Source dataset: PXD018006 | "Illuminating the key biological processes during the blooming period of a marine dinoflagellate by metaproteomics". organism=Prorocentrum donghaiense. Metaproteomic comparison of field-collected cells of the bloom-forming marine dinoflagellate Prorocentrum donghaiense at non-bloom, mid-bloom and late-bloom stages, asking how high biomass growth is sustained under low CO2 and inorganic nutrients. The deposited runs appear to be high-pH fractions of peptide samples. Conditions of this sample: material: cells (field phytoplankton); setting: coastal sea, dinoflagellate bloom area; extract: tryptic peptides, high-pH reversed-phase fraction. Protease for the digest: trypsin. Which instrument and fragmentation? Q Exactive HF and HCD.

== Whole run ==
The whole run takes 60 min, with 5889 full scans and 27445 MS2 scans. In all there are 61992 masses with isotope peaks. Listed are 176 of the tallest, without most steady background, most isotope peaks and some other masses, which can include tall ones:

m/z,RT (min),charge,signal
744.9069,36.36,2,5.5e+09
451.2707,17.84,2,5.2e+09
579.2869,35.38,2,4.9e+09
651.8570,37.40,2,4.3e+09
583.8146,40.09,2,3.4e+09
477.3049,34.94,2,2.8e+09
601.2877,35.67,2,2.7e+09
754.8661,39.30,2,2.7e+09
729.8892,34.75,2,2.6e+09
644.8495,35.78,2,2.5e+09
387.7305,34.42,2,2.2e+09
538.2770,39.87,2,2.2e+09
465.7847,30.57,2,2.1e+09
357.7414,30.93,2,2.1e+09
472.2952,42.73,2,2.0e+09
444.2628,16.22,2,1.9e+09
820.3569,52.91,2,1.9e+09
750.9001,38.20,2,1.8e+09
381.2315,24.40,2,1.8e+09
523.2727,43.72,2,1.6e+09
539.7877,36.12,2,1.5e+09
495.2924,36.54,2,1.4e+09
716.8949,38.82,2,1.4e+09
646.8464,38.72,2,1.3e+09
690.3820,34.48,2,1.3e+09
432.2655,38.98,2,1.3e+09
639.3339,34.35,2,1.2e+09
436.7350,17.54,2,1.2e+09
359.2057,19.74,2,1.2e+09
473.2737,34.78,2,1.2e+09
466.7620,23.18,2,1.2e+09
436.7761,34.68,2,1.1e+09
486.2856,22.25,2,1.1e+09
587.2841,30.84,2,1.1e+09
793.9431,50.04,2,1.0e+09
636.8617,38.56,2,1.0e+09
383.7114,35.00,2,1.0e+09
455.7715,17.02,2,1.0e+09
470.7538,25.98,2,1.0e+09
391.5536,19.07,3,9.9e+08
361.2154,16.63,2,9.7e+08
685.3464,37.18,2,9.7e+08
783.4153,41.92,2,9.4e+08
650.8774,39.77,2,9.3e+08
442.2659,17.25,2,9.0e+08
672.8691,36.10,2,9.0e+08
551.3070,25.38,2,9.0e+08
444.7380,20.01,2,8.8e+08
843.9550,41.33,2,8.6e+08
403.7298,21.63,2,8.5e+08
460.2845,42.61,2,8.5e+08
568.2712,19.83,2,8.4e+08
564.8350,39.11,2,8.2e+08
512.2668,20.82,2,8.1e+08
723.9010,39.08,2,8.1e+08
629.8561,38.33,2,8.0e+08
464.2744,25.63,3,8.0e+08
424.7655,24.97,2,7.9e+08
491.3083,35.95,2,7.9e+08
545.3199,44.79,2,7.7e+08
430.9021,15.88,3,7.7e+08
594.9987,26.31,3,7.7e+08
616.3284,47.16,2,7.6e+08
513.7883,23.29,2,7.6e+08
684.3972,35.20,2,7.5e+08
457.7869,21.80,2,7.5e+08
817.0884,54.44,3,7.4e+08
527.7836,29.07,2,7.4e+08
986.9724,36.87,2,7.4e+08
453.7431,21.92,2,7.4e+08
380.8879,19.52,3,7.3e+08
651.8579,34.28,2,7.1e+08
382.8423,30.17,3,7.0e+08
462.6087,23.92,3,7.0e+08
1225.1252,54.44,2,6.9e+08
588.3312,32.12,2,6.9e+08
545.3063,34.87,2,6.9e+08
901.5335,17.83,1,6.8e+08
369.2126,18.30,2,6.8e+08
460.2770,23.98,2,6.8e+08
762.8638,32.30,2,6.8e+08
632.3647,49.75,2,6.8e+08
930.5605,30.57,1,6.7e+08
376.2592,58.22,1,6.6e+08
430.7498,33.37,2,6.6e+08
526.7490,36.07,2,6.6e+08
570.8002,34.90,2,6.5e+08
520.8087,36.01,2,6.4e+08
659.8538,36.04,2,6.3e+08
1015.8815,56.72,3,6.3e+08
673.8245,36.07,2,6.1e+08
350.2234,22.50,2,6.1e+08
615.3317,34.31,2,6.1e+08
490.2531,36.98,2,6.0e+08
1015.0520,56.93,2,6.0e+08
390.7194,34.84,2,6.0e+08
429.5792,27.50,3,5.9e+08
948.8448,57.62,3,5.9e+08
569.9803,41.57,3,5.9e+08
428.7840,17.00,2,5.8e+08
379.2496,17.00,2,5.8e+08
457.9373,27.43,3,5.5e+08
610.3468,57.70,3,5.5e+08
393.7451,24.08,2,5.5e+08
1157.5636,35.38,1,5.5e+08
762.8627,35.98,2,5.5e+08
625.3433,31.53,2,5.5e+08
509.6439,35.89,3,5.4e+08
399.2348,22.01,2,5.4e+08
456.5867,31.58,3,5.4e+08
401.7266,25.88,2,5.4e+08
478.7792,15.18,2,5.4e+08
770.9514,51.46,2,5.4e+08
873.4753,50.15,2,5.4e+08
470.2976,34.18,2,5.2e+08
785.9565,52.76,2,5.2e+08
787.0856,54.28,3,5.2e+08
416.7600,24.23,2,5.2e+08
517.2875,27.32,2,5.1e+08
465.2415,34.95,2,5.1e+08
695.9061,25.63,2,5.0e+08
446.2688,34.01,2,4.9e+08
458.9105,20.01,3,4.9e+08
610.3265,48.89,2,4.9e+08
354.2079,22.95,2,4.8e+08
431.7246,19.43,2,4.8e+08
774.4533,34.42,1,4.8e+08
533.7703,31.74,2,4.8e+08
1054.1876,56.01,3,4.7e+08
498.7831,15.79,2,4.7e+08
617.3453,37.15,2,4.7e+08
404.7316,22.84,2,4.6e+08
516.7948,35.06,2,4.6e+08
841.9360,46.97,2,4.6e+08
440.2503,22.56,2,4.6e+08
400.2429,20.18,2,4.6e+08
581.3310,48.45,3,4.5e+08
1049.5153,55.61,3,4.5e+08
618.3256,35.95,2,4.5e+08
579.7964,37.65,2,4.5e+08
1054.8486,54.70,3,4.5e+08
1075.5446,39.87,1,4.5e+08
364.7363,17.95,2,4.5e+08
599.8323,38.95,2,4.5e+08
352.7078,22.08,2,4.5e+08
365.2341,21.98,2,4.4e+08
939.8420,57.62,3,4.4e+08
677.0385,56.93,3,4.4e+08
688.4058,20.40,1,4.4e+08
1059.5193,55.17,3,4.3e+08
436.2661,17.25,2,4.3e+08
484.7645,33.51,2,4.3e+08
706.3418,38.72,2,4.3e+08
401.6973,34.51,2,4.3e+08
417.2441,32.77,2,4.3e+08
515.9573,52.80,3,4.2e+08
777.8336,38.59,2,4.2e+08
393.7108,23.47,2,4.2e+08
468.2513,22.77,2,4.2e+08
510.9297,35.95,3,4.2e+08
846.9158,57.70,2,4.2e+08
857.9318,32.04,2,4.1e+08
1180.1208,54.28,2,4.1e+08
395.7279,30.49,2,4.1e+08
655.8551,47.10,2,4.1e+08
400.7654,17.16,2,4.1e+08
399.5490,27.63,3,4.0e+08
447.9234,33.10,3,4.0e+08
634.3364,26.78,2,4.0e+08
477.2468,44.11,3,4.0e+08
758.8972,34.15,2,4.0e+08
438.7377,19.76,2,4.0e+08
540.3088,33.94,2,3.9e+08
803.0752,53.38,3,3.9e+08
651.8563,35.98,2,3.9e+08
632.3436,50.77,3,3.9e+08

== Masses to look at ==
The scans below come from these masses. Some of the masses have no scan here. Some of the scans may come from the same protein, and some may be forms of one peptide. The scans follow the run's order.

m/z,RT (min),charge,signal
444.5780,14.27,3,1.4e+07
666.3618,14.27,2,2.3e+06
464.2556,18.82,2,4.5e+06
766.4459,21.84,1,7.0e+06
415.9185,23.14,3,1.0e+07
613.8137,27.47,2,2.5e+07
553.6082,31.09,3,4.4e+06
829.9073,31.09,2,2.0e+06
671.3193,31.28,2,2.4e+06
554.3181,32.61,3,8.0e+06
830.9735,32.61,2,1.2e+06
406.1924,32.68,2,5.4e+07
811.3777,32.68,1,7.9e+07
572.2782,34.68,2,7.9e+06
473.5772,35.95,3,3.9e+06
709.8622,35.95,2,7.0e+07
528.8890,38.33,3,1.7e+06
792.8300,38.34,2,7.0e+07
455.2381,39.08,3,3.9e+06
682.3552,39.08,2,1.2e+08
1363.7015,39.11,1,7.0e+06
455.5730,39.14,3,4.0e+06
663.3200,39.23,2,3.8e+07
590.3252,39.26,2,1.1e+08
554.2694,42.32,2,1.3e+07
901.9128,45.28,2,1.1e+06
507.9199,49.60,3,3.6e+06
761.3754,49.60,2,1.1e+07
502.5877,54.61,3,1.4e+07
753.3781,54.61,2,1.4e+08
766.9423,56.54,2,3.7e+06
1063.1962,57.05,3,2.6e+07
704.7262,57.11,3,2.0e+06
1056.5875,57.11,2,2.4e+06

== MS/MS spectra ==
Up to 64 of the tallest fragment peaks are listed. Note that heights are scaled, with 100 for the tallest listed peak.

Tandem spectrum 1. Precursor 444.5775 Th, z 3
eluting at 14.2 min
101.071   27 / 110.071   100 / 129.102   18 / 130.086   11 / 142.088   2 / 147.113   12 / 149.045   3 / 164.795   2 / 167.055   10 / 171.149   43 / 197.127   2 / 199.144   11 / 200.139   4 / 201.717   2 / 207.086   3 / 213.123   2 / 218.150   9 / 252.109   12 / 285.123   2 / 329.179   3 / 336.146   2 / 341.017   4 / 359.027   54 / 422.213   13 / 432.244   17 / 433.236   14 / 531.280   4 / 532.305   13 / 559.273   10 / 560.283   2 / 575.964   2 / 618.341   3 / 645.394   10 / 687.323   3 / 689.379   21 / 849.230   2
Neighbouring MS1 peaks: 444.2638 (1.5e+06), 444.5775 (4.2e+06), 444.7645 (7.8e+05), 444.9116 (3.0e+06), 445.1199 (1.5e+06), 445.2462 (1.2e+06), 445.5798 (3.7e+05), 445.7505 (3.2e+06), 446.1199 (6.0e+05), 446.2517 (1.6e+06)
Candidates:
1. HNIGHQIVSQAK (confidence 0.99)
Peak labels: 147.113 = y(1)+ +K | 218.150 = y(2)+ +A | 433.236 = y(4)+ +SQ | 532.305 = y(5)+ +V | 645.394 = y(6)+ +I | 252.109 = b(2)+ +HN | 422.213 = b(4)+ +IG | 559.273 = b(5)+ +H | 687.323 = b(6)+ +Q | 129.102 = y(1)-H2O+ | 130.086 = y(1)-NH3+ | 200.139 = y(2)-H2O+ | 329.179 = y(3)-NH3+ | 531.280 = a(5)+ | 101.071 = immonium Q | 110.071 = immonium H

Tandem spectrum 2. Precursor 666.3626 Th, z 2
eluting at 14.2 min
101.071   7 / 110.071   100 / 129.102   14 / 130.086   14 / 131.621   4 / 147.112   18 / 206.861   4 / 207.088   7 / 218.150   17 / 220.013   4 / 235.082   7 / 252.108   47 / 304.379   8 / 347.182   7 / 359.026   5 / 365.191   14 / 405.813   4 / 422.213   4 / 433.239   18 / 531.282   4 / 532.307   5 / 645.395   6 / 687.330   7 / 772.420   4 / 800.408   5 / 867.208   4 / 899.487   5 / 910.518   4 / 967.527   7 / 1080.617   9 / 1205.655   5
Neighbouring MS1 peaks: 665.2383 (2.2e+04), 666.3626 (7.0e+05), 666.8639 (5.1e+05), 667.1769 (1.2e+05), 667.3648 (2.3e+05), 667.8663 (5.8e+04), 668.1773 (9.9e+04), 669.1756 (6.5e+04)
The same neutral mass as scan 1, at another charge and at about the same time. Recurring here: that scan's b(2)+, b(4)+, b(6)+, y(1)+, y(2)+, y(4)+, y(5)+ and y(6)+.
Candidates:
1. HNIGHQIVSQAK (confidence 0.99)
Peak labels: 147.112 = y(1)+ +K | 218.150 = y(2)+ +A | 433.239 = y(4)+ +SQ | 532.307 = y(5)+ +V | 645.395 = y(6)+ +I | 967.527 = y(9)+ +GHQ | 1080.617 = y(10)+ +I | 252.108 = b(2)+ +HN | 365.191 = b(3)+ +I | 422.213 = b(4)+ +G | 687.330 = b(6)+ +HQ | 800.408 = b(7)+ +I | 899.487 = b(8)+ +V | 129.102 = y(1)-H2O+ | 130.086 = y(1)-NH3+ | 235.082 = b(2)-NH3+ | 347.182 = b(3)-H2O+ | 772.420 = a(7)+ | 101.071 = immonium Q | 110.071 = immonium H

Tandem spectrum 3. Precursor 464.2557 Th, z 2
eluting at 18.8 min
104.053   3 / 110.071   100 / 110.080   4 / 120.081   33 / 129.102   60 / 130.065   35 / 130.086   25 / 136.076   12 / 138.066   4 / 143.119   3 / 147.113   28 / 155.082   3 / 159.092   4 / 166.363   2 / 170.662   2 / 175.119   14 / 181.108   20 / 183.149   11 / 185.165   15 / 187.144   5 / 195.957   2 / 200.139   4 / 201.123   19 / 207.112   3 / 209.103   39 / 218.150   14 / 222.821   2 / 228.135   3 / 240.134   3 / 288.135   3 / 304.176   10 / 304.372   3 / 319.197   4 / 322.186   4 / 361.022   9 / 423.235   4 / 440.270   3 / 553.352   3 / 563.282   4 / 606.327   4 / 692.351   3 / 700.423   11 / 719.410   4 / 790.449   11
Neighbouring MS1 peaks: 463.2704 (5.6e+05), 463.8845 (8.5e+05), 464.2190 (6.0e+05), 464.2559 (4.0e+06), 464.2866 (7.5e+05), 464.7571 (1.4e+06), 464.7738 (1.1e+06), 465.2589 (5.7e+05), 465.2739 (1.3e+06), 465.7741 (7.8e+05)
Candidates:
1. HAITWTAK (confidence 0.99)
Peak labels: 147.113 = y(1)+ +K | 218.150 = y(2)+ +A | 319.197 = y(3)+ +T | 606.327 = y(5)+ +TW | 719.410 = y(6)+ +I | 790.449 = y(7)+ +A | 209.103 = b(2)+ +HA | 322.186 = b(3)+ +I | 423.235 = b(4)+ +T | 129.102 = y(1)-H2O+ | 130.086 = y(1)-NH3+ | 200.139 = y(2)-H2O+ | 201.123 = y(2)-NH3+ | 304.176 = b(3)-H2O+ | 692.351 = b(6)-H2O+ | 181.108 = a(2)+ | 288.135 = TW internal | 110.071 = immonium H | 159.092 = immonium W

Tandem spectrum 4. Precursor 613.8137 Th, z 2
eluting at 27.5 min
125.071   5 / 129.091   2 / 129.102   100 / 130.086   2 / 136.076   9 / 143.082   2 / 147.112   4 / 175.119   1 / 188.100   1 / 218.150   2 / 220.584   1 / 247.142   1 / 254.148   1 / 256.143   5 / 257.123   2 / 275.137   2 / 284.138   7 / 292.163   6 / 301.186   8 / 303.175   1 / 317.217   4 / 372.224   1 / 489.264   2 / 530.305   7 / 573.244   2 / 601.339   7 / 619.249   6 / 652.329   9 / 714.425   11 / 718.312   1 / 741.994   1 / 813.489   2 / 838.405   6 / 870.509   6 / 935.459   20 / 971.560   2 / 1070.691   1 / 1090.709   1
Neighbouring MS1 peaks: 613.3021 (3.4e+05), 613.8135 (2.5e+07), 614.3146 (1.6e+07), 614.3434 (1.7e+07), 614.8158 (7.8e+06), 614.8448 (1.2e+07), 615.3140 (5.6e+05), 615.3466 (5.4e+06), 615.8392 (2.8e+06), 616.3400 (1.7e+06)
Candidates: unassigned

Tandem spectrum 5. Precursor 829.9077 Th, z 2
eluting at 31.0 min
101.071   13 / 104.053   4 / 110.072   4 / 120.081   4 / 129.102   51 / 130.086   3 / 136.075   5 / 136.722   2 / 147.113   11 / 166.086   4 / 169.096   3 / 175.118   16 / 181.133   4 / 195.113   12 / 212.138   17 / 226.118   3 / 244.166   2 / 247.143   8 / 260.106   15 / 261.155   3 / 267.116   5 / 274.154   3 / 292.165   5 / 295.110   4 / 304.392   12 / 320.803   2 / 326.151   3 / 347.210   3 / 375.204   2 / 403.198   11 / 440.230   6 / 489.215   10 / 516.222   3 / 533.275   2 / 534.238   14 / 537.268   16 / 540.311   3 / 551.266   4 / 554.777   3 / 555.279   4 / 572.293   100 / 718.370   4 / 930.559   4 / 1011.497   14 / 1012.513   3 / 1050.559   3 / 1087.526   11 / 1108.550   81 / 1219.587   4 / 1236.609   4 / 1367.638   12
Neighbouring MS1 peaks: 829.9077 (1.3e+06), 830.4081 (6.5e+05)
Candidates:
1. KYMQPPLNDPNWR (confidence 0.99)
Peak labels: 175.118 = y(1)+ +R | 572.293 = y(4)+ +PNW | 1011.497 = y(8)+ | 1108.550 = y(9)+ +P | 554.777 = y(9)++ | 1236.609 = y(10)+ +Q | 1367.638 = y(11)+ +M | 292.165 = b(2)+ +KY | 551.266 = b(4)+ +MQ | 1087.526 = b(9)+ | 1219.587 = y(10)-NH3+ | 274.154 = b(2)-H2O+ | 534.238 = b(4)-NH3+ | 195.113 = PP internal | 226.118 = QP internal | 260.106 = MQ internal | 267.116 = YM-CO internal | 295.110 = YM internal | 537.268 = PPLND internal | 101.071 = immonium Q | 104.053 = immonium M | 136.075 = immonium Y

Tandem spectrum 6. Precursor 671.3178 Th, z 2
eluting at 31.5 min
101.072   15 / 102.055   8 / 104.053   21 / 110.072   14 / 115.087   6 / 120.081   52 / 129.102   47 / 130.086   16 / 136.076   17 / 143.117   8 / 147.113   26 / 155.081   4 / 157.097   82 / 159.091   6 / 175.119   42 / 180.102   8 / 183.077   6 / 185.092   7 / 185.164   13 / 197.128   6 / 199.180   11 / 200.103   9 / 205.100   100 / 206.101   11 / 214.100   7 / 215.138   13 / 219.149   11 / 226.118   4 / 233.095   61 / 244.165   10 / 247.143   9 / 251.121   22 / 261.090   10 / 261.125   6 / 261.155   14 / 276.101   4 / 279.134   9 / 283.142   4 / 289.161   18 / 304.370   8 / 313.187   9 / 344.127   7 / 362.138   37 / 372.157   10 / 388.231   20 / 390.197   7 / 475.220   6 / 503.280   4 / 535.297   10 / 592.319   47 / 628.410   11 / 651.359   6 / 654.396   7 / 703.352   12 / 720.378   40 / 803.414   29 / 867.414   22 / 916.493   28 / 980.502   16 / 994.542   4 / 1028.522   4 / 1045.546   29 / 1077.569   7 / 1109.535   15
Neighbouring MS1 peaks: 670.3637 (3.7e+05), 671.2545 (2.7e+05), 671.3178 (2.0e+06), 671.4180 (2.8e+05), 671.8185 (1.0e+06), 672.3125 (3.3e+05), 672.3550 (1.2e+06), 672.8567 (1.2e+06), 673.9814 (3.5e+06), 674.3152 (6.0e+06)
Candidates:
1. TMELM[Oxidation]QGFVNR (confidence 0.99)
Peak labels: 175.119 = y(1)+ +R | 289.161 = y(2)+ +N | 388.231 = y(3)+ +V | 535.297 = y(4)+ +F | 592.319 = y(5)+ +G | 720.378 = y(6)+ +Q | 867.414 = y(7)+ +M[Oxidation] | 980.502 = y(8)+ +L | 1109.535 = y(9)+ +E | 233.095 = b(2)+ +TM | 362.138 = b(3)+ +E | 475.220 = b(4)+ +L | 703.352 = y(6)-NH3+ | 803.414 = y(7)-CH4SO+ | 916.493 = y(8)-CH4SO+ | 1045.546 = y(9)-CH4SO+ | 344.127 = b(3)-H2O+ | 205.100 = a(2)+ | 219.149 = FV-CO internal | 247.143 = FV internal | 261.090 = ME internal | 261.125 = LM[Oxidation] internal | 276.101 = M[Oxidation]Q internal | 101.072 = immonium Q | 102.055 = immonium E | 104.053 = immonium M | 120.081 = immonium F

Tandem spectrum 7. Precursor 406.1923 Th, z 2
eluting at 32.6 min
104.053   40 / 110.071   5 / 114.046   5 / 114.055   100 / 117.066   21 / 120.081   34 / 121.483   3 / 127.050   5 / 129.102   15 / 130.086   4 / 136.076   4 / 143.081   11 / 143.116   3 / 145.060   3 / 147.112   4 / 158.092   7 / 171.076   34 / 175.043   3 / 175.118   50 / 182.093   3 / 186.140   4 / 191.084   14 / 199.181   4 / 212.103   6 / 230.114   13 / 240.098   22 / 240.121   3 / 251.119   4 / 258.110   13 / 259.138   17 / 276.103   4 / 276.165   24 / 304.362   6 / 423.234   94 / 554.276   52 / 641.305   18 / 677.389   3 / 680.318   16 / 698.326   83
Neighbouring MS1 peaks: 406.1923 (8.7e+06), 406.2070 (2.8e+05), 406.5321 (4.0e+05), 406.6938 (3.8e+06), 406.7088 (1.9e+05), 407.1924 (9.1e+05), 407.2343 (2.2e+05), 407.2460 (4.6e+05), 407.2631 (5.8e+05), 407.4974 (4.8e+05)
Candidates:
1. [Acetyl]-AGSMFTR (confidence 0.99)
Peak labels: 175.118 = y(1)+ +R | 276.165 = y(2)+ +T | 423.234 = y(3)+ +F | 554.276 = y(4)+ +M | 641.305 = y(5)+ +S | 698.326 = y(6)+ +G | 114.055 = b(1)+ +[Acetyl]-A | 171.076 = b(2)+ +G | 258.110 = b(3)+ +S | 158.092 = y(1)-NH3+ | 259.138 = y(2)-NH3+ | 680.318 = y(6)-H2O+ | 240.098 = b(3)-H2O+ | 143.081 = a(2)+ | 230.114 = a(3)+ | 117.066 = GS-CO internal | 127.050 = GS-H2O internal | 145.060 = GS internal | 104.053 = immonium M | 120.081 = immonium F

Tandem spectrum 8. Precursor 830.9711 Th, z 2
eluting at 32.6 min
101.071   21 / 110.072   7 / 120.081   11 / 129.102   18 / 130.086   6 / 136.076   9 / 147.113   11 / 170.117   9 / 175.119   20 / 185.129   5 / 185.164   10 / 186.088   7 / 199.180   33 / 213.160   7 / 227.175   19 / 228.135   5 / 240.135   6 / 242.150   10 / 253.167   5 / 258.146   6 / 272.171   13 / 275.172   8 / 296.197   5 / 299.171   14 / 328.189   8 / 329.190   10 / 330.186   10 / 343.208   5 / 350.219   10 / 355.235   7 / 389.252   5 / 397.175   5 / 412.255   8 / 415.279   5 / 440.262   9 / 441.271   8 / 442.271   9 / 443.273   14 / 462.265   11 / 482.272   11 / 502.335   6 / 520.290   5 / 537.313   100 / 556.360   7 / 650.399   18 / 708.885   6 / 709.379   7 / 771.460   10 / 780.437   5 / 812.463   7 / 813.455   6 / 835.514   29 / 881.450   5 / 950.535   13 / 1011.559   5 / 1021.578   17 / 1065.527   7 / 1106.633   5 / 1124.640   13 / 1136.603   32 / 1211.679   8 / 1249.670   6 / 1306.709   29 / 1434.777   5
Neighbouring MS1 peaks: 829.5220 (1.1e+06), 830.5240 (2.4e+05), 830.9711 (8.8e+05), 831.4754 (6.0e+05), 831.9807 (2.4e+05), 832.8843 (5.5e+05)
Candidates:
1. LLQGLDADGKLPPAPR (confidence 0.99)
Peak labels: 175.119 = y(1)+ +R | 272.171 = y(2)+ +P | 343.208 = y(3)+ +A | 440.262 = y(4)+ +P | 537.313 = y(5)+ +P | 650.399 = y(6)+ +L | 835.514 = y(8)+ +GK | 950.535 = y(9)+ +D | 1021.578 = y(10)+ +A | 1136.603 = y(11)+ +D | 1306.709 = y(13)+ +GL | 1434.777 = y(14)+ +Q | 227.175 = b(2)+ +LL | 355.235 = b(3)+ +Q | 412.255 = b(4)+ +G | 1124.640 = b(11)+ | 520.290 = y(5)-NH3+ | 708.885 = y(14)-H2O++ | 709.379 = y(14)-NH3++ | 199.180 = a(2)+ | 186.088 = QG internal | 242.150 = LQ internal | 299.171 = LQG internal | 101.071 = immonium Q

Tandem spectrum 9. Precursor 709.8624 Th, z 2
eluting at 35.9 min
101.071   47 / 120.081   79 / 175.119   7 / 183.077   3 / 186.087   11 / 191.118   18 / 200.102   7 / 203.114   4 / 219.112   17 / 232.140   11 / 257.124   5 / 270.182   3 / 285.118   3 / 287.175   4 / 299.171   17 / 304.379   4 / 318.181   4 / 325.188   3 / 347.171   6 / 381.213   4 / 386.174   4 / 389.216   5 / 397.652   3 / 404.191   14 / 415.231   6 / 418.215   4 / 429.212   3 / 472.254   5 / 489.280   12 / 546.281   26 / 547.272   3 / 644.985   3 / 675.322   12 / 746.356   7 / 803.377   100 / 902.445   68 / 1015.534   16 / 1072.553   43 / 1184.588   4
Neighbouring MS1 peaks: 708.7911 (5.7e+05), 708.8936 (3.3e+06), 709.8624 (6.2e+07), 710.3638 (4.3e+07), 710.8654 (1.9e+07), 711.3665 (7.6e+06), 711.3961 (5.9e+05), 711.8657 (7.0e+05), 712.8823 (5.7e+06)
Candidates:
1. FAQGLVGAEGAWGR (confidence 0.99)
Peak labels: 175.119 = y(1)+ +R | 232.140 = y(2)+ +G | 418.215 = y(3)+ +W | 546.281 = y(5)+ +GA | 675.322 = y(6)+ +E | 746.356 = y(7)+ +A | 803.377 = y(8)+ +G | 902.445 = y(9)+ +V | 1015.534 = y(10)+ +L | 1072.553 = y(11)+ +G | 219.112 = b(2)+ +FA | 347.171 = b(3)+ +Q | 404.191 = b(4)+ +G | 191.118 = a(2)+ | 186.087 = QG internal | 200.102 = AQ internal | 257.124 = AQG internal | 270.182 = GLV internal | 299.171 = QGL internal | 101.071 = immonium Q | 120.081 = immonium F

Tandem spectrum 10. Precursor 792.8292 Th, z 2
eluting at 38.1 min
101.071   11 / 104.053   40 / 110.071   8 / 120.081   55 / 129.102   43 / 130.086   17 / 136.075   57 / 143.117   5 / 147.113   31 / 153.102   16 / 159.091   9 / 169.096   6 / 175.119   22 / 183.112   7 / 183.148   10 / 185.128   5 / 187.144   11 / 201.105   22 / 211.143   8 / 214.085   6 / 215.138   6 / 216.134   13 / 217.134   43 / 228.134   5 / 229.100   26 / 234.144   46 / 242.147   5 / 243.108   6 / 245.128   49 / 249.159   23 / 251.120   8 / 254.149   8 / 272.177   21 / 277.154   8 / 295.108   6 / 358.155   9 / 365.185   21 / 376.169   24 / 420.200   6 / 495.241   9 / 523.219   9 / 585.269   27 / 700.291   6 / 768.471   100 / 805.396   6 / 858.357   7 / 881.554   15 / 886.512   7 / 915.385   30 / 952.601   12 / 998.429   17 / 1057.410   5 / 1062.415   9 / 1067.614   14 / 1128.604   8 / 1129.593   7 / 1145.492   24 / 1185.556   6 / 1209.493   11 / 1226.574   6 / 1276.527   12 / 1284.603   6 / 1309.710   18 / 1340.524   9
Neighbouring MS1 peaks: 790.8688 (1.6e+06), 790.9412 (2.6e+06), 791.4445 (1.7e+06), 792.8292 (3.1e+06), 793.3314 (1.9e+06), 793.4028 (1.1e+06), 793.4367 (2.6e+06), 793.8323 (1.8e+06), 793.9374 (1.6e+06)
Candidates:
1. FPMFM[Oxidation]GGTN[Deamidated]GYMSK (confidence 0.99)
Peak labels: 147.113 = y(1)+ +K | 234.144 = y(2)+ +S | 365.185 = y(3)+ +M | 585.269 = y(5)+ +GY | 700.291 = y(6)+ +N[Deamidated] | 858.357 = y(8)+ +GT | 915.385 = y(9)+ +G | 1062.415 = y(10)+ +M[Oxidation] | 1209.493 = y(11)+ +F | 1340.524 = y(12)+ +M | 245.128 = b(2)+ +FP | 376.169 = b(3)+ +M | 1057.410 = b(10)+ | 129.102 = y(1)-H2O+ | 130.086 = y(1)-NH3+ | 216.134 = y(2)-H2O+ | 998.429 = y(10)-CH4SO+ | 1145.492 = y(11)-CH4SO+ | 1276.527 = y(12)-CH4SO+ | 358.155 = b(3)-H2O+ | 217.134 = a(2)+ | 201.105 = PM-CO internal | 229.100 = PM internal | 295.108 = FM[Oxidation] internal | 104.053 = immonium M | 120.081 = immonium F | 136.075 = immonium Y

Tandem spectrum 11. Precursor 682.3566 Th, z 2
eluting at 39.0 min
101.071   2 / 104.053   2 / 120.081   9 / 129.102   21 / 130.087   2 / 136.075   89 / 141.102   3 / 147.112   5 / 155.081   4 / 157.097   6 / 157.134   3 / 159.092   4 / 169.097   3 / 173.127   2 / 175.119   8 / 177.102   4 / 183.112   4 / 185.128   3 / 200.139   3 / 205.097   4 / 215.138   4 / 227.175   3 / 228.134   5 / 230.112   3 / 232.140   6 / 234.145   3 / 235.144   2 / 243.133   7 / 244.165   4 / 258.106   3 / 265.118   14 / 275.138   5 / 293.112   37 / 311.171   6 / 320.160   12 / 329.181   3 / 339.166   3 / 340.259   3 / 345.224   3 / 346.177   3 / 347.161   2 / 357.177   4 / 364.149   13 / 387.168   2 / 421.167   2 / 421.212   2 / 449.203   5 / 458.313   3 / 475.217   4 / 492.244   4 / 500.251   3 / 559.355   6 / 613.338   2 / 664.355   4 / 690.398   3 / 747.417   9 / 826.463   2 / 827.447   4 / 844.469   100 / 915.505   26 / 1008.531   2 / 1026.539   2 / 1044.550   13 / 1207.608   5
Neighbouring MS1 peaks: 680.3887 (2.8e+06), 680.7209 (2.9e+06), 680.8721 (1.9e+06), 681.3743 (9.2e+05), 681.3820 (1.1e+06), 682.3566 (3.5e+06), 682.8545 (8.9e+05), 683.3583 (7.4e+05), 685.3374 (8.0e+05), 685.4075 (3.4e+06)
Candidates:
1. GVYEAPGMTLLGR (confidence 0.99)
Peak labels: 175.119 = y(1)+ +R | 232.140 = y(2)+ +G | 345.224 = y(3)+ +L | 559.355 = y(5)+ +TL | 690.398 = y(6)+ +M | 747.417 = y(7)+ +G | 844.469 = y(8)+ +P | 915.505 = y(9)+ +A | 1044.550 = y(10)+ +E | 1207.608 = y(11)+ +Y | 157.097 = b(2)+ +GV | 320.160 = b(3)+ +Y | 449.203 = b(4)+ +E | 826.463 = y(8)-H2O+ | 827.447 = y(8)-NH3+ | 1026.539 = y(10)-H2O+ | 129.102 = a(2)+ | 141.102 = AP-CO internal | 155.081 = PG internal | 169.097 = AP internal | 215.138 = TL internal | 227.175 = LL internal | 265.118 = YE-CO internal | 293.112 = YE internal | 346.177 = MTL internal | 364.149 = YEA internal | 387.168 = PGMT internal | 500.251 = PGMTL internal | 613.338 = PGMTLL internal | 104.053 = immonium M | 136.075 = immonium Y

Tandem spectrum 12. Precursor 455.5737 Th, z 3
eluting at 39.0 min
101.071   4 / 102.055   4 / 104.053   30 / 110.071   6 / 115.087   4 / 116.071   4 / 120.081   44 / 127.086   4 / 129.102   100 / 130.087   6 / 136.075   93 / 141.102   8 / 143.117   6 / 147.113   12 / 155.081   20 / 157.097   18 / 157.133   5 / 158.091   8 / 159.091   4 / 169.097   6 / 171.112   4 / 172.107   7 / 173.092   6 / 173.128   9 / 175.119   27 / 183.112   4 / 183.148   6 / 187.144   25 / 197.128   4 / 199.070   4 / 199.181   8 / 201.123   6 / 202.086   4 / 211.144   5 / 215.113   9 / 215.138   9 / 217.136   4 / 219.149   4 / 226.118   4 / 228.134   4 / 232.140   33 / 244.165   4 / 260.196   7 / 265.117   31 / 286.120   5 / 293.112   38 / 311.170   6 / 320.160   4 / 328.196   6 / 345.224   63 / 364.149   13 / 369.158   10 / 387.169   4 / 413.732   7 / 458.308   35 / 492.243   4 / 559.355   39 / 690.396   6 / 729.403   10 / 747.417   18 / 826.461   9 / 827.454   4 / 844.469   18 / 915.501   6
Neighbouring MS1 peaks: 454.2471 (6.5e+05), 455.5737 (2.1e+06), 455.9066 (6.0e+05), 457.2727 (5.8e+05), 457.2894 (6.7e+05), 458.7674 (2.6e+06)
Candidates:
1. GVYEAPGMTLLGR picked at isotope +1 (confidence 0.99)
Peak labels: 175.119 = y(1)+ +R | 232.140 = y(2)+ +G | 345.224 = y(3)+ +L | 458.308 = y(4)+ +L | 559.355 = y(5)+ +T | 690.396 = y(6)+ +M | 747.417 = y(7)+ +G | 844.469 = y(8)+ +P | 915.501 = y(9)+ +A | 157.097 = b(2)+ +GV | 320.160 = b(3)+ +Y | 158.091 = y(1)-NH3+ | 215.113 = y(2)-NH3+ | 328.196 = y(3)-NH3+ | 729.403 = y(7)-H2O+ | 826.461 = y(8)-H2O+ | 413.732 = y(8)-H2O++ | 129.102 = a(2)+ | 127.086 = PG-CO internal | 141.102 = AP-CO internal | 143.117 = LG-CO internal | 155.081 = PG internal | 169.097 = AP internal | 171.112 = LG internal | 187.144 = TL-CO internal | 197.128 = TL-H2O internal | 215.138 = TL internal | 226.118 = APG internal | 265.117 = YE-CO internal | 286.120 = PGM internal | 293.112 = YE internal | 364.149 = YEA internal | 387.169 = PGMT internal | 102.055 = immonium E | 104.053 = immonium M | 136.075 = immonium Y

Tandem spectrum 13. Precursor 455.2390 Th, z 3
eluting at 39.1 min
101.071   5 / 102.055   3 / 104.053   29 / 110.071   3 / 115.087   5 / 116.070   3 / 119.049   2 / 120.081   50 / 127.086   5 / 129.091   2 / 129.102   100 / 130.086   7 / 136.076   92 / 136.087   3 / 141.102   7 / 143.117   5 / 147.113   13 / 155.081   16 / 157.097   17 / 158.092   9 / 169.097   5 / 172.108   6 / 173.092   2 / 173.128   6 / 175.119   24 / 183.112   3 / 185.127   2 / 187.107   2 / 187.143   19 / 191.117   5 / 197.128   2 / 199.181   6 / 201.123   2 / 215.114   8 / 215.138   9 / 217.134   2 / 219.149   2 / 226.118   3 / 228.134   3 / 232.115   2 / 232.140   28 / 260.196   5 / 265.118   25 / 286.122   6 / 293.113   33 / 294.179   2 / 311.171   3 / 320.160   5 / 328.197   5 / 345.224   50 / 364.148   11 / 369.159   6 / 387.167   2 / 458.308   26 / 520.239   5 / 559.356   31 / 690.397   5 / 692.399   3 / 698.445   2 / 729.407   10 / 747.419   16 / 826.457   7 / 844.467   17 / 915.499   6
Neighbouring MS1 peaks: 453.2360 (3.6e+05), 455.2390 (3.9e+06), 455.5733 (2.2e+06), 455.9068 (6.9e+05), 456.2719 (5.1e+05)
The same neutral mass as scan 11, at another charge and at about the same time. Shared peaks include scan 11's y(1)+, y(2)+, y(3)+, y(5)+, y(6)+, y(7)+, y(8)+ and y(9)+.
Candidates:
1. GVYEAPGMTLLGR (confidence 0.99)
Peak labels: 175.119 = y(1)+ +R | 232.140 = y(2)+ +G | 345.224 = y(3)+ +L | 458.308 = y(4)+ +L | 559.356 = y(5)+ +T | 690.397 = y(6)+ +M | 747.419 = y(7)+ +G | 844.467 = y(8)+ +P | 915.499 = y(9)+ +A | 157.097 = b(2)+ +GV | 320.160 = b(3)+ +Y | 520.239 = b(5)+ +EA | 158.092 = y(1)-NH3+ | 215.114 = y(2)-NH3+ | 328.197 = y(3)-NH3+ | 729.407 = y(7)-H2O+ | 826.457 = y(8)-H2O+ | 129.102 = a(2)+ | 127.086 = PG-CO internal | 141.102 = AP-CO internal | 155.081 = PG internal | 169.097 = AP internal | 187.143 = TL-CO internal | 197.128 = TL-H2O internal | 215.138 = TL internal | 226.118 = APG internal | 265.118 = YE-CO internal | 286.122 = PGM internal | 293.113 = YE internal | 364.148 = YEA internal | 387.167 = PGMT internal | 102.055 = immonium E | 104.053 = immonium M | 136.076 = immonium Y

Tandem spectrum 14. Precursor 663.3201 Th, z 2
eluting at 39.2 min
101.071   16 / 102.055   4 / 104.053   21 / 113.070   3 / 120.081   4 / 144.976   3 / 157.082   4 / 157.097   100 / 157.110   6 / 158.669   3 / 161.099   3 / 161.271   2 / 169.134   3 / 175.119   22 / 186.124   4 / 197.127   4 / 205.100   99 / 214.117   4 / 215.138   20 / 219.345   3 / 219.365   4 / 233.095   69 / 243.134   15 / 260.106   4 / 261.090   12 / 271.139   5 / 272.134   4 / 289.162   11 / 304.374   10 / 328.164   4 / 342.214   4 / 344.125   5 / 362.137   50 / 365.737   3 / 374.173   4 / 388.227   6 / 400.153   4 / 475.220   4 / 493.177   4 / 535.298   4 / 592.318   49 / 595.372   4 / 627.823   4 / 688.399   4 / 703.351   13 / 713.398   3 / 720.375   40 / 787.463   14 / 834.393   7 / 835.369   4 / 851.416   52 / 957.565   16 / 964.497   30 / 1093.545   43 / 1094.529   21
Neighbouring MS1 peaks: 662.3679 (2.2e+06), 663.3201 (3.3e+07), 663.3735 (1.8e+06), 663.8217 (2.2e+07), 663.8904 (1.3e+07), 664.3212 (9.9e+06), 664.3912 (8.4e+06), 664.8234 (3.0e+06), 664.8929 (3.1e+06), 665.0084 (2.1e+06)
Compared with scan 6, this peptide measures about 16.00 Da lighter. Recurring here: scan 6's b(3)+, b(4)+, y(1)+, y(2)+, y(3)+, y(4)+, y(5)+ and y(6)+. Shifted by that mass: scan 6's y(7)+ to 851.416, y(8)+ to 964.497, y(9)+ to 1093.545.
Candidates:
1. TMELMQGFVNR (confidence 0.99)
Peak labels: 175.119 = y(1)+ +R | 289.162 = y(2)+ +N | 388.227 = y(3)+ +V | 535.298 = y(4)+ +F | 592.318 = y(5)+ +G | 720.375 = y(6)+ +Q | 851.416 = y(7)+ +M | 964.497 = y(8)+ +L | 1093.545 = y(9)+ +E | 233.095 = b(2)+ +TM | 362.137 = b(3)+ +E | 475.220 = b(4)+ +L | 272.134 = y(2)-NH3+ | 703.351 = y(6)-NH3+ | 834.393 = y(7)-NH3+ | 344.125 = b(3)-H2O+ | 205.100 = a(2)+ | 186.124 = VN-CO internal | 214.117 = VN internal | 215.138 = EL-CO internal | 243.134 = EL internal | 260.106 = MQ internal | 261.090 = ME internal | 374.173 = MEL internal | 101.071 = immonium Q | 102.055 = immonium E | 104.053 = immonium M | 120.081 = immonium F

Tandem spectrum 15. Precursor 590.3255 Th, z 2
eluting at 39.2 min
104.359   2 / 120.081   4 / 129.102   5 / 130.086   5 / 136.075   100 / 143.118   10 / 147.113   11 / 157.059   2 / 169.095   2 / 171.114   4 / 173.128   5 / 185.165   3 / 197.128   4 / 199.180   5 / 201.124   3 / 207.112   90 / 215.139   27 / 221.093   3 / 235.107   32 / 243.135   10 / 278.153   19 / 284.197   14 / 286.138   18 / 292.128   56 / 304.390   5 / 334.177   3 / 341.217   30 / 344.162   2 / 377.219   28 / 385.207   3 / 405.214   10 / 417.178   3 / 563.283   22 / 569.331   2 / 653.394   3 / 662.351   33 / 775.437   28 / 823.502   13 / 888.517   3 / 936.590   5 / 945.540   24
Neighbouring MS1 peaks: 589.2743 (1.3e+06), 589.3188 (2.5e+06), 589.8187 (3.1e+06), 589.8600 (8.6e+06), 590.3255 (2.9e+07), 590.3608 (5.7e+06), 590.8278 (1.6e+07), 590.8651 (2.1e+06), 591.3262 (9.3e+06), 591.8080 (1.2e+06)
Candidates: not identified

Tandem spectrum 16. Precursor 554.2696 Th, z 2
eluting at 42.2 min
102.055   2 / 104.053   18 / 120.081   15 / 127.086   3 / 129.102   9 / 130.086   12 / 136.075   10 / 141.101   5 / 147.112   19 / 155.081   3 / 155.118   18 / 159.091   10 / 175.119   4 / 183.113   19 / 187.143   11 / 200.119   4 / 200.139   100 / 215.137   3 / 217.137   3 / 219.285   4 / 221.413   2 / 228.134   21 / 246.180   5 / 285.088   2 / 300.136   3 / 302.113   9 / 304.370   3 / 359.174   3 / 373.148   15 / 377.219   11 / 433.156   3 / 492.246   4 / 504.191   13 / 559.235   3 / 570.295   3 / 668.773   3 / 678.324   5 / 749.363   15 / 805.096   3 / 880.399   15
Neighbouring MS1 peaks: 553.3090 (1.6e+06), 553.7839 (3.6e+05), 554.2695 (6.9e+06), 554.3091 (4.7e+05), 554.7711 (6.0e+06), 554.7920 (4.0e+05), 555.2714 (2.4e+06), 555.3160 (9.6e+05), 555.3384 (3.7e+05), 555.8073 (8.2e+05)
Candidates:
1. NLMAWDMVK (confidence 0.99)
Peak labels: 147.112 = y(1)+ +K | 246.180 = y(2)+ +V | 377.219 = y(3)+ +M | 492.246 = y(4)+ +D | 678.324 = y(5)+ +W | 749.363 = y(6)+ +A | 880.399 = y(7)+ +M | 228.134 = b(2)+ +NL | 359.174 = b(3)+ +M | 129.102 = y(1)-H2O+ | 130.086 = y(1)-NH3+ | 200.139 = a(2)+ | 302.113 = WD internal | 373.148 = AWD internal | 433.156 = WDM internal | 504.191 = MAWD internal | 104.053 = immonium M | 159.091 = immonium W

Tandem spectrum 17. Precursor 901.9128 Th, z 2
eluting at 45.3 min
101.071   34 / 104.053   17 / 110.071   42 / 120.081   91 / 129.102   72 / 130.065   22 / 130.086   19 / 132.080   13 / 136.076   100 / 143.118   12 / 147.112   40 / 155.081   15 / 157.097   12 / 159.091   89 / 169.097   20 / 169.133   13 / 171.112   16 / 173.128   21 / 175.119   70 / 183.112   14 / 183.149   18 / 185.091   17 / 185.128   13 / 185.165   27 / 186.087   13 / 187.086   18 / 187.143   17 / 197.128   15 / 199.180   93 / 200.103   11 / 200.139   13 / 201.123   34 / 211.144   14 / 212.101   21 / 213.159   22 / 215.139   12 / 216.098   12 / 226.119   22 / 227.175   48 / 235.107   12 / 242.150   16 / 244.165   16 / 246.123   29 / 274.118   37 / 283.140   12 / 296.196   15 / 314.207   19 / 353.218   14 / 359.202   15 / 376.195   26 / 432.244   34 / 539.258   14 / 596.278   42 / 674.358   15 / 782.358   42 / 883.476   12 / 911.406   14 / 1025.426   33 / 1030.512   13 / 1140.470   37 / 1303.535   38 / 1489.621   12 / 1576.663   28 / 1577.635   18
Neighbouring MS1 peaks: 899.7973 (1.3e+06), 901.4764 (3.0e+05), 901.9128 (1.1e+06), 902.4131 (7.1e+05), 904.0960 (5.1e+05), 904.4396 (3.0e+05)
Candidates:
1. LVTWYDNEWGYSNR (confidence 0.99)
Peak labels: 175.119 = y(1)+ +R | 376.195 = y(3)+ +SN | 539.258 = y(4)+ +Y | 596.278 = y(5)+ +G | 782.358 = y(6)+ +W | 911.406 = y(7)+ +E | 1140.470 = y(9)+ +DN | 1303.535 = y(10)+ +Y | 1489.621 = y(11)+ +W | 213.159 = b(2)+ +LV | 314.207 = b(3)+ +T | 296.196 = b(3)-H2O+ | 185.165 = a(2)+ | 136.076 = immonium Y | 159.091 = immonium W

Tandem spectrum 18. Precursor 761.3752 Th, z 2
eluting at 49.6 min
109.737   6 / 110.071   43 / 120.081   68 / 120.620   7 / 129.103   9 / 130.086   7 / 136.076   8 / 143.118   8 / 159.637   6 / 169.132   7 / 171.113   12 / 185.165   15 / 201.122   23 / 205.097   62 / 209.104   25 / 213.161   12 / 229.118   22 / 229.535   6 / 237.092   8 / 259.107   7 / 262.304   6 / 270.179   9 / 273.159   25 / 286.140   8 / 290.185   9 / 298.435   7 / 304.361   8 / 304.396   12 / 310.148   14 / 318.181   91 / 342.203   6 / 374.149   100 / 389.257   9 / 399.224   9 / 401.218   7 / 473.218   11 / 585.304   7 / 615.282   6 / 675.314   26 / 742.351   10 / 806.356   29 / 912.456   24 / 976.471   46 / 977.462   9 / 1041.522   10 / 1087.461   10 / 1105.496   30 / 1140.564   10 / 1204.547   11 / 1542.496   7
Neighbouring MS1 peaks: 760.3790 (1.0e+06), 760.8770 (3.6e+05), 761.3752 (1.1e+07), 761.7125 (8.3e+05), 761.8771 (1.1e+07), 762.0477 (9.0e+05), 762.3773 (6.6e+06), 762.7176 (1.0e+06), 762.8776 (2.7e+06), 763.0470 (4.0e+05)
Candidates:
1. FGIVEGLMTTVHAM[Oxidation] (confidence 0.90)
2. FGIVEGLMTTVH[Oxidation]AM (confidence 0.10)
Peak labels (first sequence): 237.092 = y(2)+ +AM[Oxidation] | 374.149 = y(3)+ +H | 473.218 = y(4)+ +V | 675.314 = y(6)+ +TT | 806.356 = y(7)+ +M | 976.471 = y(9)+ +GL | 1105.496 = y(10)+ +E | 205.097 = b(2)+ +FG | 318.181 = b(3)+ +I | 310.148 = y(3)-CH4SO+ | 742.351 = y(7)-CH4SO+ | 912.456 = y(9)-CH4SO+ | 1140.564 = y(11)-CH4SO+ | 585.304 = b(6)-H2O+ | 290.185 = a(3)+ | 143.118 = GI-CO internal | 171.113 = GI internal | 185.165 = IV-CO internal | 201.122 = TV internal | 209.104 = HA internal | 213.161 = IV internal | 229.118 = VE internal | 270.179 = GIV internal | 286.140 = VEG internal | 342.203 = IVE internal | 399.224 = GIVE internal | 110.071 = immonium H | 120.081 = immonium F

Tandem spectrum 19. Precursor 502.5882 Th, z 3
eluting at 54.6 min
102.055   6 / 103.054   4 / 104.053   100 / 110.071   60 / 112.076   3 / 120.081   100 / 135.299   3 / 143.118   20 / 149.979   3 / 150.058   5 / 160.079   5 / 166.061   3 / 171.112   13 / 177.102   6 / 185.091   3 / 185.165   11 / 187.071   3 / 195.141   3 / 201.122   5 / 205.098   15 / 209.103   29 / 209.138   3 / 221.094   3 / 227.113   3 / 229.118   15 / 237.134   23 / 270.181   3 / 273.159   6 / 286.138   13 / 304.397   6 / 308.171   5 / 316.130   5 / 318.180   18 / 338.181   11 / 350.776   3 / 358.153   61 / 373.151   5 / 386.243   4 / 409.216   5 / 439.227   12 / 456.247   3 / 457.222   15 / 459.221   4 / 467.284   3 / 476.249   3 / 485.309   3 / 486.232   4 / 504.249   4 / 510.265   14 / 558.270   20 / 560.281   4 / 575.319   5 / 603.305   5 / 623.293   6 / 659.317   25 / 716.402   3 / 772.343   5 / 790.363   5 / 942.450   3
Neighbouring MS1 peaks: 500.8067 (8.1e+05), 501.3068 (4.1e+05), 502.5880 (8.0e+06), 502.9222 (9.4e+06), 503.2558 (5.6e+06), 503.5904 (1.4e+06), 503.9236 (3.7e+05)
Against scan 18, the neutral mass is about 15.99 Da lighter. Recurring here: scan 18's b(2)+ and b(3)+. Shifted by that mass: that scan's y(2)+ to 221.094, y(3)+ to 358.153, y(4)+ to 457.222, y(6)+ to 659.317, y(7)+ to 790.363.
Candidates:
1. FGIVEGLMTTVHAM (confidence 0.99)
Peak labels: 150.058 = y(1)+ +M | 221.094 = y(2)+ +A | 358.153 = y(3)+ +H | 457.222 = y(4)+ +V | 229.118 = y(4)++ | 558.270 = y(5)+ +T | 659.317 = y(6)+ +T | 790.363 = y(7)+ +M | 205.098 = b(2)+ +FG | 318.180 = b(3)+ +I | 603.305 = b(6)+ +VEG | 716.402 = b(7)+ +L | 772.343 = y(7)-H2O+ | 942.450 = y(9)-H2O+ | 177.102 = a(2)+ | 575.319 = a(6)+ | 143.118 = GI-CO internal | 171.112 = GI internal | 187.071 = EG internal | 201.122 = TV internal | 209.103 = HA internal | 209.138 = VH-CO internal | 237.134 = VH internal | 270.181 = GIV internal | 286.138 = VEG internal | 308.171 = VHA internal | 338.181 = TVH internal | 409.216 = TVHA internal | 439.227 = TTVH internal | 102.055 = immonium E | 104.053 = immonium M | 110.071 = immonium H | 120.081 = immonium F

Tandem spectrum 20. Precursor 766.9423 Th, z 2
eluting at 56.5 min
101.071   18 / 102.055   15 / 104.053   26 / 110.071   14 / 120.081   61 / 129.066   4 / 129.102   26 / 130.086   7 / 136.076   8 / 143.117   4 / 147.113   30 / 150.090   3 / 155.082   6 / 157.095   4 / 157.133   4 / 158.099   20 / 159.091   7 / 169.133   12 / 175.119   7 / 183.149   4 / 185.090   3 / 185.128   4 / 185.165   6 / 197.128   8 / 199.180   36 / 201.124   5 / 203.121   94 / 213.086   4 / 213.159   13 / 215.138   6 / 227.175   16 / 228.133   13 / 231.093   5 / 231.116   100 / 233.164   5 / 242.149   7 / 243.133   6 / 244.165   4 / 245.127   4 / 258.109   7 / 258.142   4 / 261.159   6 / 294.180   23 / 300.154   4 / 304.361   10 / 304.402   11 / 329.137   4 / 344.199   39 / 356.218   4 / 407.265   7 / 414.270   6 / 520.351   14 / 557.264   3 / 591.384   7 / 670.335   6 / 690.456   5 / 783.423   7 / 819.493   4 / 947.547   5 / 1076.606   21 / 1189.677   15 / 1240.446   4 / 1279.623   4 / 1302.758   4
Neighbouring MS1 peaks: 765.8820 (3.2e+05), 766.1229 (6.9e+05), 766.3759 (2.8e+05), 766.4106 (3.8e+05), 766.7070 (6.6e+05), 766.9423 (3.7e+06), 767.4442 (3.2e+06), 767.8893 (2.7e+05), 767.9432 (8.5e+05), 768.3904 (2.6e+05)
Candidates:
1. MVLLEQEVALLFK (confidence 0.99)
Peak labels: 147.113 = y(1)+ +K | 294.180 = y(2)+ +F | 407.265 = y(3)+ +L | 520.351 = y(4)+ +L | 591.384 = y(5)+ +A | 690.456 = y(6)+ +V | 819.493 = y(7)+ +E | 947.547 = y(8)+ +Q | 1076.606 = y(9)+ +E | 1189.677 = y(10)+ +L | 1302.758 = y(11)+ +L | 231.116 = b(2)+ +MV | 344.199 = b(3)+ +L | 129.102 = y(1)-H2O+ | 130.086 = y(1)-NH3+ | 203.121 = a(2)+ | 157.133 = AL-CO internal | 185.128 = AL internal | 185.165 = VL-CO internal | 199.180 = LL-CO internal | 213.159 = VL internal | 215.138 = LE-CO internal | 227.175 = LL internal | 233.164 = LF-CO internal | 243.133 = LE internal | 258.109 = EQ internal | 261.159 = LF internal | 300.154 = EVA internal | 356.218 = LLE internal | 101.071 = immonium Q | 102.055 = immonium E | 104.053 = immonium M | 120.081 = immonium F

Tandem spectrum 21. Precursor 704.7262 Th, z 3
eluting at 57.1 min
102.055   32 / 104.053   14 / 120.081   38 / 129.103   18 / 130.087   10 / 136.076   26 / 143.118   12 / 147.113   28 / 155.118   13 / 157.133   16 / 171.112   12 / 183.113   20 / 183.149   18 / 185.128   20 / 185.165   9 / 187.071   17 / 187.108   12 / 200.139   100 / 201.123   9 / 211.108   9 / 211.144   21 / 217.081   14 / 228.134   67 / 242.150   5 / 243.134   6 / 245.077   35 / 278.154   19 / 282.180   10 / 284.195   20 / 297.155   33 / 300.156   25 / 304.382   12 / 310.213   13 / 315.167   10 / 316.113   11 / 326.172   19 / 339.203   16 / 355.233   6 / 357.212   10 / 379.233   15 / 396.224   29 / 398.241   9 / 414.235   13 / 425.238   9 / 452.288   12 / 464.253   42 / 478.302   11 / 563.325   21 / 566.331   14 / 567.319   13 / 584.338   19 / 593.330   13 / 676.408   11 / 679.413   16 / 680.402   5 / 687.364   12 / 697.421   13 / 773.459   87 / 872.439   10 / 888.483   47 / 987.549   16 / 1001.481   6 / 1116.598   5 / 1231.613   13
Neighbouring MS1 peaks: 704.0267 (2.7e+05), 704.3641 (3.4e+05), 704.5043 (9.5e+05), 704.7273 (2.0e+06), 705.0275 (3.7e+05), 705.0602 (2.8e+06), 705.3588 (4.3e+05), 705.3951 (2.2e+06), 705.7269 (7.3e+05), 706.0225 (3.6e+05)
Candidates:
1. NLSVIGILADEVDPLVSVMK (confidence 0.99)
Peak labels: 147.113 = y(1)+ +K | 278.154 = y(2)+ +M | 464.253 = y(4)+ +SV | 563.325 = y(5)+ +V | 676.408 = y(6)+ +L | 773.459 = y(7)+ +P | 888.483 = y(8)+ +D | 987.549 = y(9)+ +V | 1116.598 = y(10)+ +E | 1231.613 = y(11)+ +D | 228.134 = b(2)+ +NL | 315.167 = b(3)+ +S | 414.235 = b(4)+ +V | 584.338 = b(6)+ +IG | 697.421 = b(7)+ +I | 129.103 = y(1)-H2O+ | 130.087 = y(1)-NH3+ | 211.108 = b(2)-NH3+ | 297.155 = b(3)-H2O+ | 396.224 = b(4)-H2O+ | 566.331 = b(6)-H2O+ | 567.319 = b(6)-NH3+ | 679.413 = b(7)-H2O+ | 680.402 = b(7)-NH3+ | 200.139 = a(2)+ | 143.118 = IG-CO internal | 157.133 = LA-CO internal | 171.112 = IG internal | 183.113 = LS-H2O internal | 183.149 = PL-CO internal | 185.128 = LA internal | 187.071 = AD internal | 187.108 = SV internal | 201.123 = LS internal | 211.144 = PL internal | 217.081 = DE-CO internal | 245.077 = DE internal | 284.195 = IGI internal | 300.156 = LAD internal | 310.213 = PLV internal | 316.113 = ADE internal | 326.172 = DPL internal | 355.233 = GILA internal | 357.212 = SVIG internal | 425.238 = VDPL internal | 102.055 = immonium E | 104.053 = immonium M

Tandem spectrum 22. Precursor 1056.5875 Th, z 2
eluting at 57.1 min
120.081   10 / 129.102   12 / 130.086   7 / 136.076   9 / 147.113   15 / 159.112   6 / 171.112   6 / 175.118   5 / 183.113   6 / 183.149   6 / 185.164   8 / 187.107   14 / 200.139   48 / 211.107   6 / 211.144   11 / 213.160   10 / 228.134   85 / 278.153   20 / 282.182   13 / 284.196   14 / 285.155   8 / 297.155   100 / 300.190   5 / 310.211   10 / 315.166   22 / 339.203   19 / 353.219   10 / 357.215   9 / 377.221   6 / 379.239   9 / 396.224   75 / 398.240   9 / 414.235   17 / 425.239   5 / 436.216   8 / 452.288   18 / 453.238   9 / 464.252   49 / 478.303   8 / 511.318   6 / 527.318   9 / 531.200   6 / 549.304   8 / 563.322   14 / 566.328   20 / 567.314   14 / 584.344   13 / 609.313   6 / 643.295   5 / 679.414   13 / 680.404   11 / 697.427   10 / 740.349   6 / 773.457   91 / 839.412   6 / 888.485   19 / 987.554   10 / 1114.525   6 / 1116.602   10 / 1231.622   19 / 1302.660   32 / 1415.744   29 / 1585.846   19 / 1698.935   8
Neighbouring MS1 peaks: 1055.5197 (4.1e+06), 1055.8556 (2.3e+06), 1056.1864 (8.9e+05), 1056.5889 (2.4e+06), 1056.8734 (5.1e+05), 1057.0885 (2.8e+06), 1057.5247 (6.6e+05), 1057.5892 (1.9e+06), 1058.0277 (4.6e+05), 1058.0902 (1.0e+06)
Same neutral mass as scan 21, in a different charge state and at about the same time. The peaks in common include that scan's y(2)+, y(4)+, y(5)+, y(7)+, y(8)+, y(9)+, y(10)+ and y(11)+.
Candidates:
1. NLSVIGILADEVDPLVSVMK (confidence 0.99)
Peak labels: 147.113 = y(1)+ +K | 278.153 = y(2)+ +M | 377.221 = y(3)+ +V | 464.252 = y(4)+ +S | 563.322 = y(5)+ +V | 773.457 = y(7)+ +PL | 888.485 = y(8)+ +D | 987.554 = y(9)+ +V | 1116.602 = y(10)+ +E | 1231.622 = y(11)+ +D | 1302.660 = y(12)+ +A | 1415.744 = y(13)+ +L | 1585.846 = y(15)+ +GI | 1698.935 = y(16)+ +I | 228.134 = b(2)+ +NL | 315.166 = b(3)+ +S | 414.235 = b(4)+ +V | 527.318 = b(5)+ +I | 584.344 = b(6)+ +G | 697.427 = b(7)+ +I | 129.102 = y(1)-H2O+ | 130.086 = y(1)-NH3+ | 211.107 = b(2)-NH3+ | 297.155 = b(3)-H2O+ | 396.224 = b(4)-H2O+ | 566.328 = b(6)-H2O+ | 567.314 = b(6)-NH3+ | 679.414 = b(7)-H2O+ | 680.404 = b(7)-NH3+ | 200.139 = a(2)+ | 159.112 = SV-CO internal | 171.112 = IG internal | 183.149 = PL-CO internal | 185.164 = VI-CO internal | 187.107 = SV internal | 211.144 = PL internal | 213.160 = VI internal | 282.182 = LSV-H2O internal | 284.196 = IGI internal | 300.190 = LSV internal | 310.211 = PLV internal | 357.215 = SVIG internal | 425.239 = VDPL internal

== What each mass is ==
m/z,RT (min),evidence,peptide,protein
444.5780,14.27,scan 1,HNIGHQIVSQAK,argininosuccinate synthase (A0ABN9V2U3)
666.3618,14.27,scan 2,HNIGHQIVSQAK,argininosuccinate synthase (A0ABN9V2U3)
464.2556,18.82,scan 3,HAITWTAK,Uncharacterized protein (A0ABN9YHD5)
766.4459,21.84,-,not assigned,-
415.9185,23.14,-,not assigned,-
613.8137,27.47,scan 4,not assigned,-
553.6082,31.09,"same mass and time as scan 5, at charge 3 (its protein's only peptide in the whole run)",KYMQPPLNDPNWR,S1 motif domain-containing protein (A0ABN9RL47) (rests on one peptide)
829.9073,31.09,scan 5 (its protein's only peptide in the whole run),KYMQPPLNDPNWR,S1 motif domain-containing protein (A0ABN9RL47) (rests on one peptide)
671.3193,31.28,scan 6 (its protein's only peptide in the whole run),TMELM[Oxidation]QGFVNR,Uncharacterized protein (A0ABN9VIF0) (rests on one peptide)
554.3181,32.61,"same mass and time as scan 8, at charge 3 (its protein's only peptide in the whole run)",LLQGLDADGKLPPAPR,Uncharacterized protein (A0ABN9UR39) (rests on one peptide)
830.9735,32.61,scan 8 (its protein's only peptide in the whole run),LLQGLDADGKLPPAPR,Uncharacterized protein (A0ABN9UR39) (rests on one peptide)
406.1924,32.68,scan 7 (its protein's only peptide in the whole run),[Acetyl]-AGSMFTR,a variant or close relative of Large ribosomal subunit protein eL14 domain-containing protein (A0ABN9R989) (rests on one peptide)
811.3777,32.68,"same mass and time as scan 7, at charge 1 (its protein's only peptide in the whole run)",[Acetyl]-AGSMFTR,a variant or close relative of Large ribosomal subunit protein eL14 domain-containing protein (A0ABN9R989) (rests on one peptide)
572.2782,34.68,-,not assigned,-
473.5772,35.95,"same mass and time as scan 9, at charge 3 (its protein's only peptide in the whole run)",FAQGLVGAEGAWGR,PARP (A0ABN9ULB0) (rests on one peptide)
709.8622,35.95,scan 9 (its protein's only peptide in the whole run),FAQGLVGAEGAWGR,PARP (A0ABN9ULB0) (rests on one peptide)
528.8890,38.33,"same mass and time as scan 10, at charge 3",FPMFM[Oxidation]GGTN[Deamidated]GYMSK,Uncharacterized protein (A0ABN9YHD5)
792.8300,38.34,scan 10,FPMFM[Oxidation]GGTN[Deamidated]GYMSK,Uncharacterized protein (A0ABN9YHD5)
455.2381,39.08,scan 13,GVYEAPGMTLLGR,argininosuccinate synthase (A0ABN9V2U3)
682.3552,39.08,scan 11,GVYEAPGMTLLGR,argininosuccinate synthase (A0ABN9V2U3)
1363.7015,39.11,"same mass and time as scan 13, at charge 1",GVYEAPGMTLLGR,argininosuccinate synthase (A0ABN9V2U3)
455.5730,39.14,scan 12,GVYEAPGMTLLGR picked at isotope +1,argininosuccinate synthase (A0ABN9V2U3)
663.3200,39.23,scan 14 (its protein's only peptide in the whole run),TMELMQGFVNR,Uncharacterized protein (A0ABN9VIF0) (rests on one peptide)
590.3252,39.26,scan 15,not assigned,-
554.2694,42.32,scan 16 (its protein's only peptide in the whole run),NLMAWDMVK,Uncharacterized protein (A0ABN9X0U8) (rests on one peptide)
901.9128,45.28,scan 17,LVTWYDNEWGYSNR,Glyceraldehyde-3-phosphate dehydrogenase (A0ABN9S3R2)
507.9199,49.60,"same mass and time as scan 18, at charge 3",FGIVEGLMTTVHAM[Oxidation] (site uncertain),Glyceraldehyde-3-phosphate dehydrogenase (A0ABN9S3R2)
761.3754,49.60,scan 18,FGIVEGLMTTVHAM[Oxidation] (site uncertain),Glyceraldehyde-3-phosphate dehydrogenase (A0ABN9S3R2)
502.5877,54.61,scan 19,FGIVEGLMTTVHAM,Glyceraldehyde-3-phosphate dehydrogenase (A0ABN9S3R2)
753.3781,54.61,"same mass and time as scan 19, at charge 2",FGIVEGLMTTVHAM,Glyceraldehyde-3-phosphate dehydrogenase (A0ABN9S3R2)
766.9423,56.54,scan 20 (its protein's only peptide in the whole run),MVLLEQEVALLFK,EF-hand domain-containing protein (A0ABN9UPJ0) (rests on one peptide)
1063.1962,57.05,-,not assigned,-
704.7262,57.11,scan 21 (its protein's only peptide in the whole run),NLSVIGILADEVDPLVSVMK,AAA+ ATPase domain-containing protein (A0ABN9X0D1) (rests on one peptide)
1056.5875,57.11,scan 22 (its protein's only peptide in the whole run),NLSVIGILADEVDPLVSVMK,AAA+ ATPase domain-containing protein (A0ABN9X0D1) (rests on one peptide)

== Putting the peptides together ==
- Scans 1, 2, 11, 12 and 13: 2 peptides of argininosuccinate synthase (PCOR1329_LOCUS53899, A0ABN9V2U3, Prorocentrum cordatum). These scans cover residues 215-226 and 325-337 of its 467 residues.
- Scans 3 and 10: 2 peptides of Uncharacterized protein (PCOR1329_LOCUS85233, A0ABN9YHD5, Prorocentrum cordatum). These scans cover residues 532-545 and 551-558 of its 708 residues.
- Scans 17, 18 and 19: 2 peptides of Glyceraldehyde-3-phosphate dehydrogenase (PCOR1329_LOCUS25192, A0ABN9S3R2, Prorocentrum cordatum). These scans cover residues 172-185 and 316-329 of its 343 residues.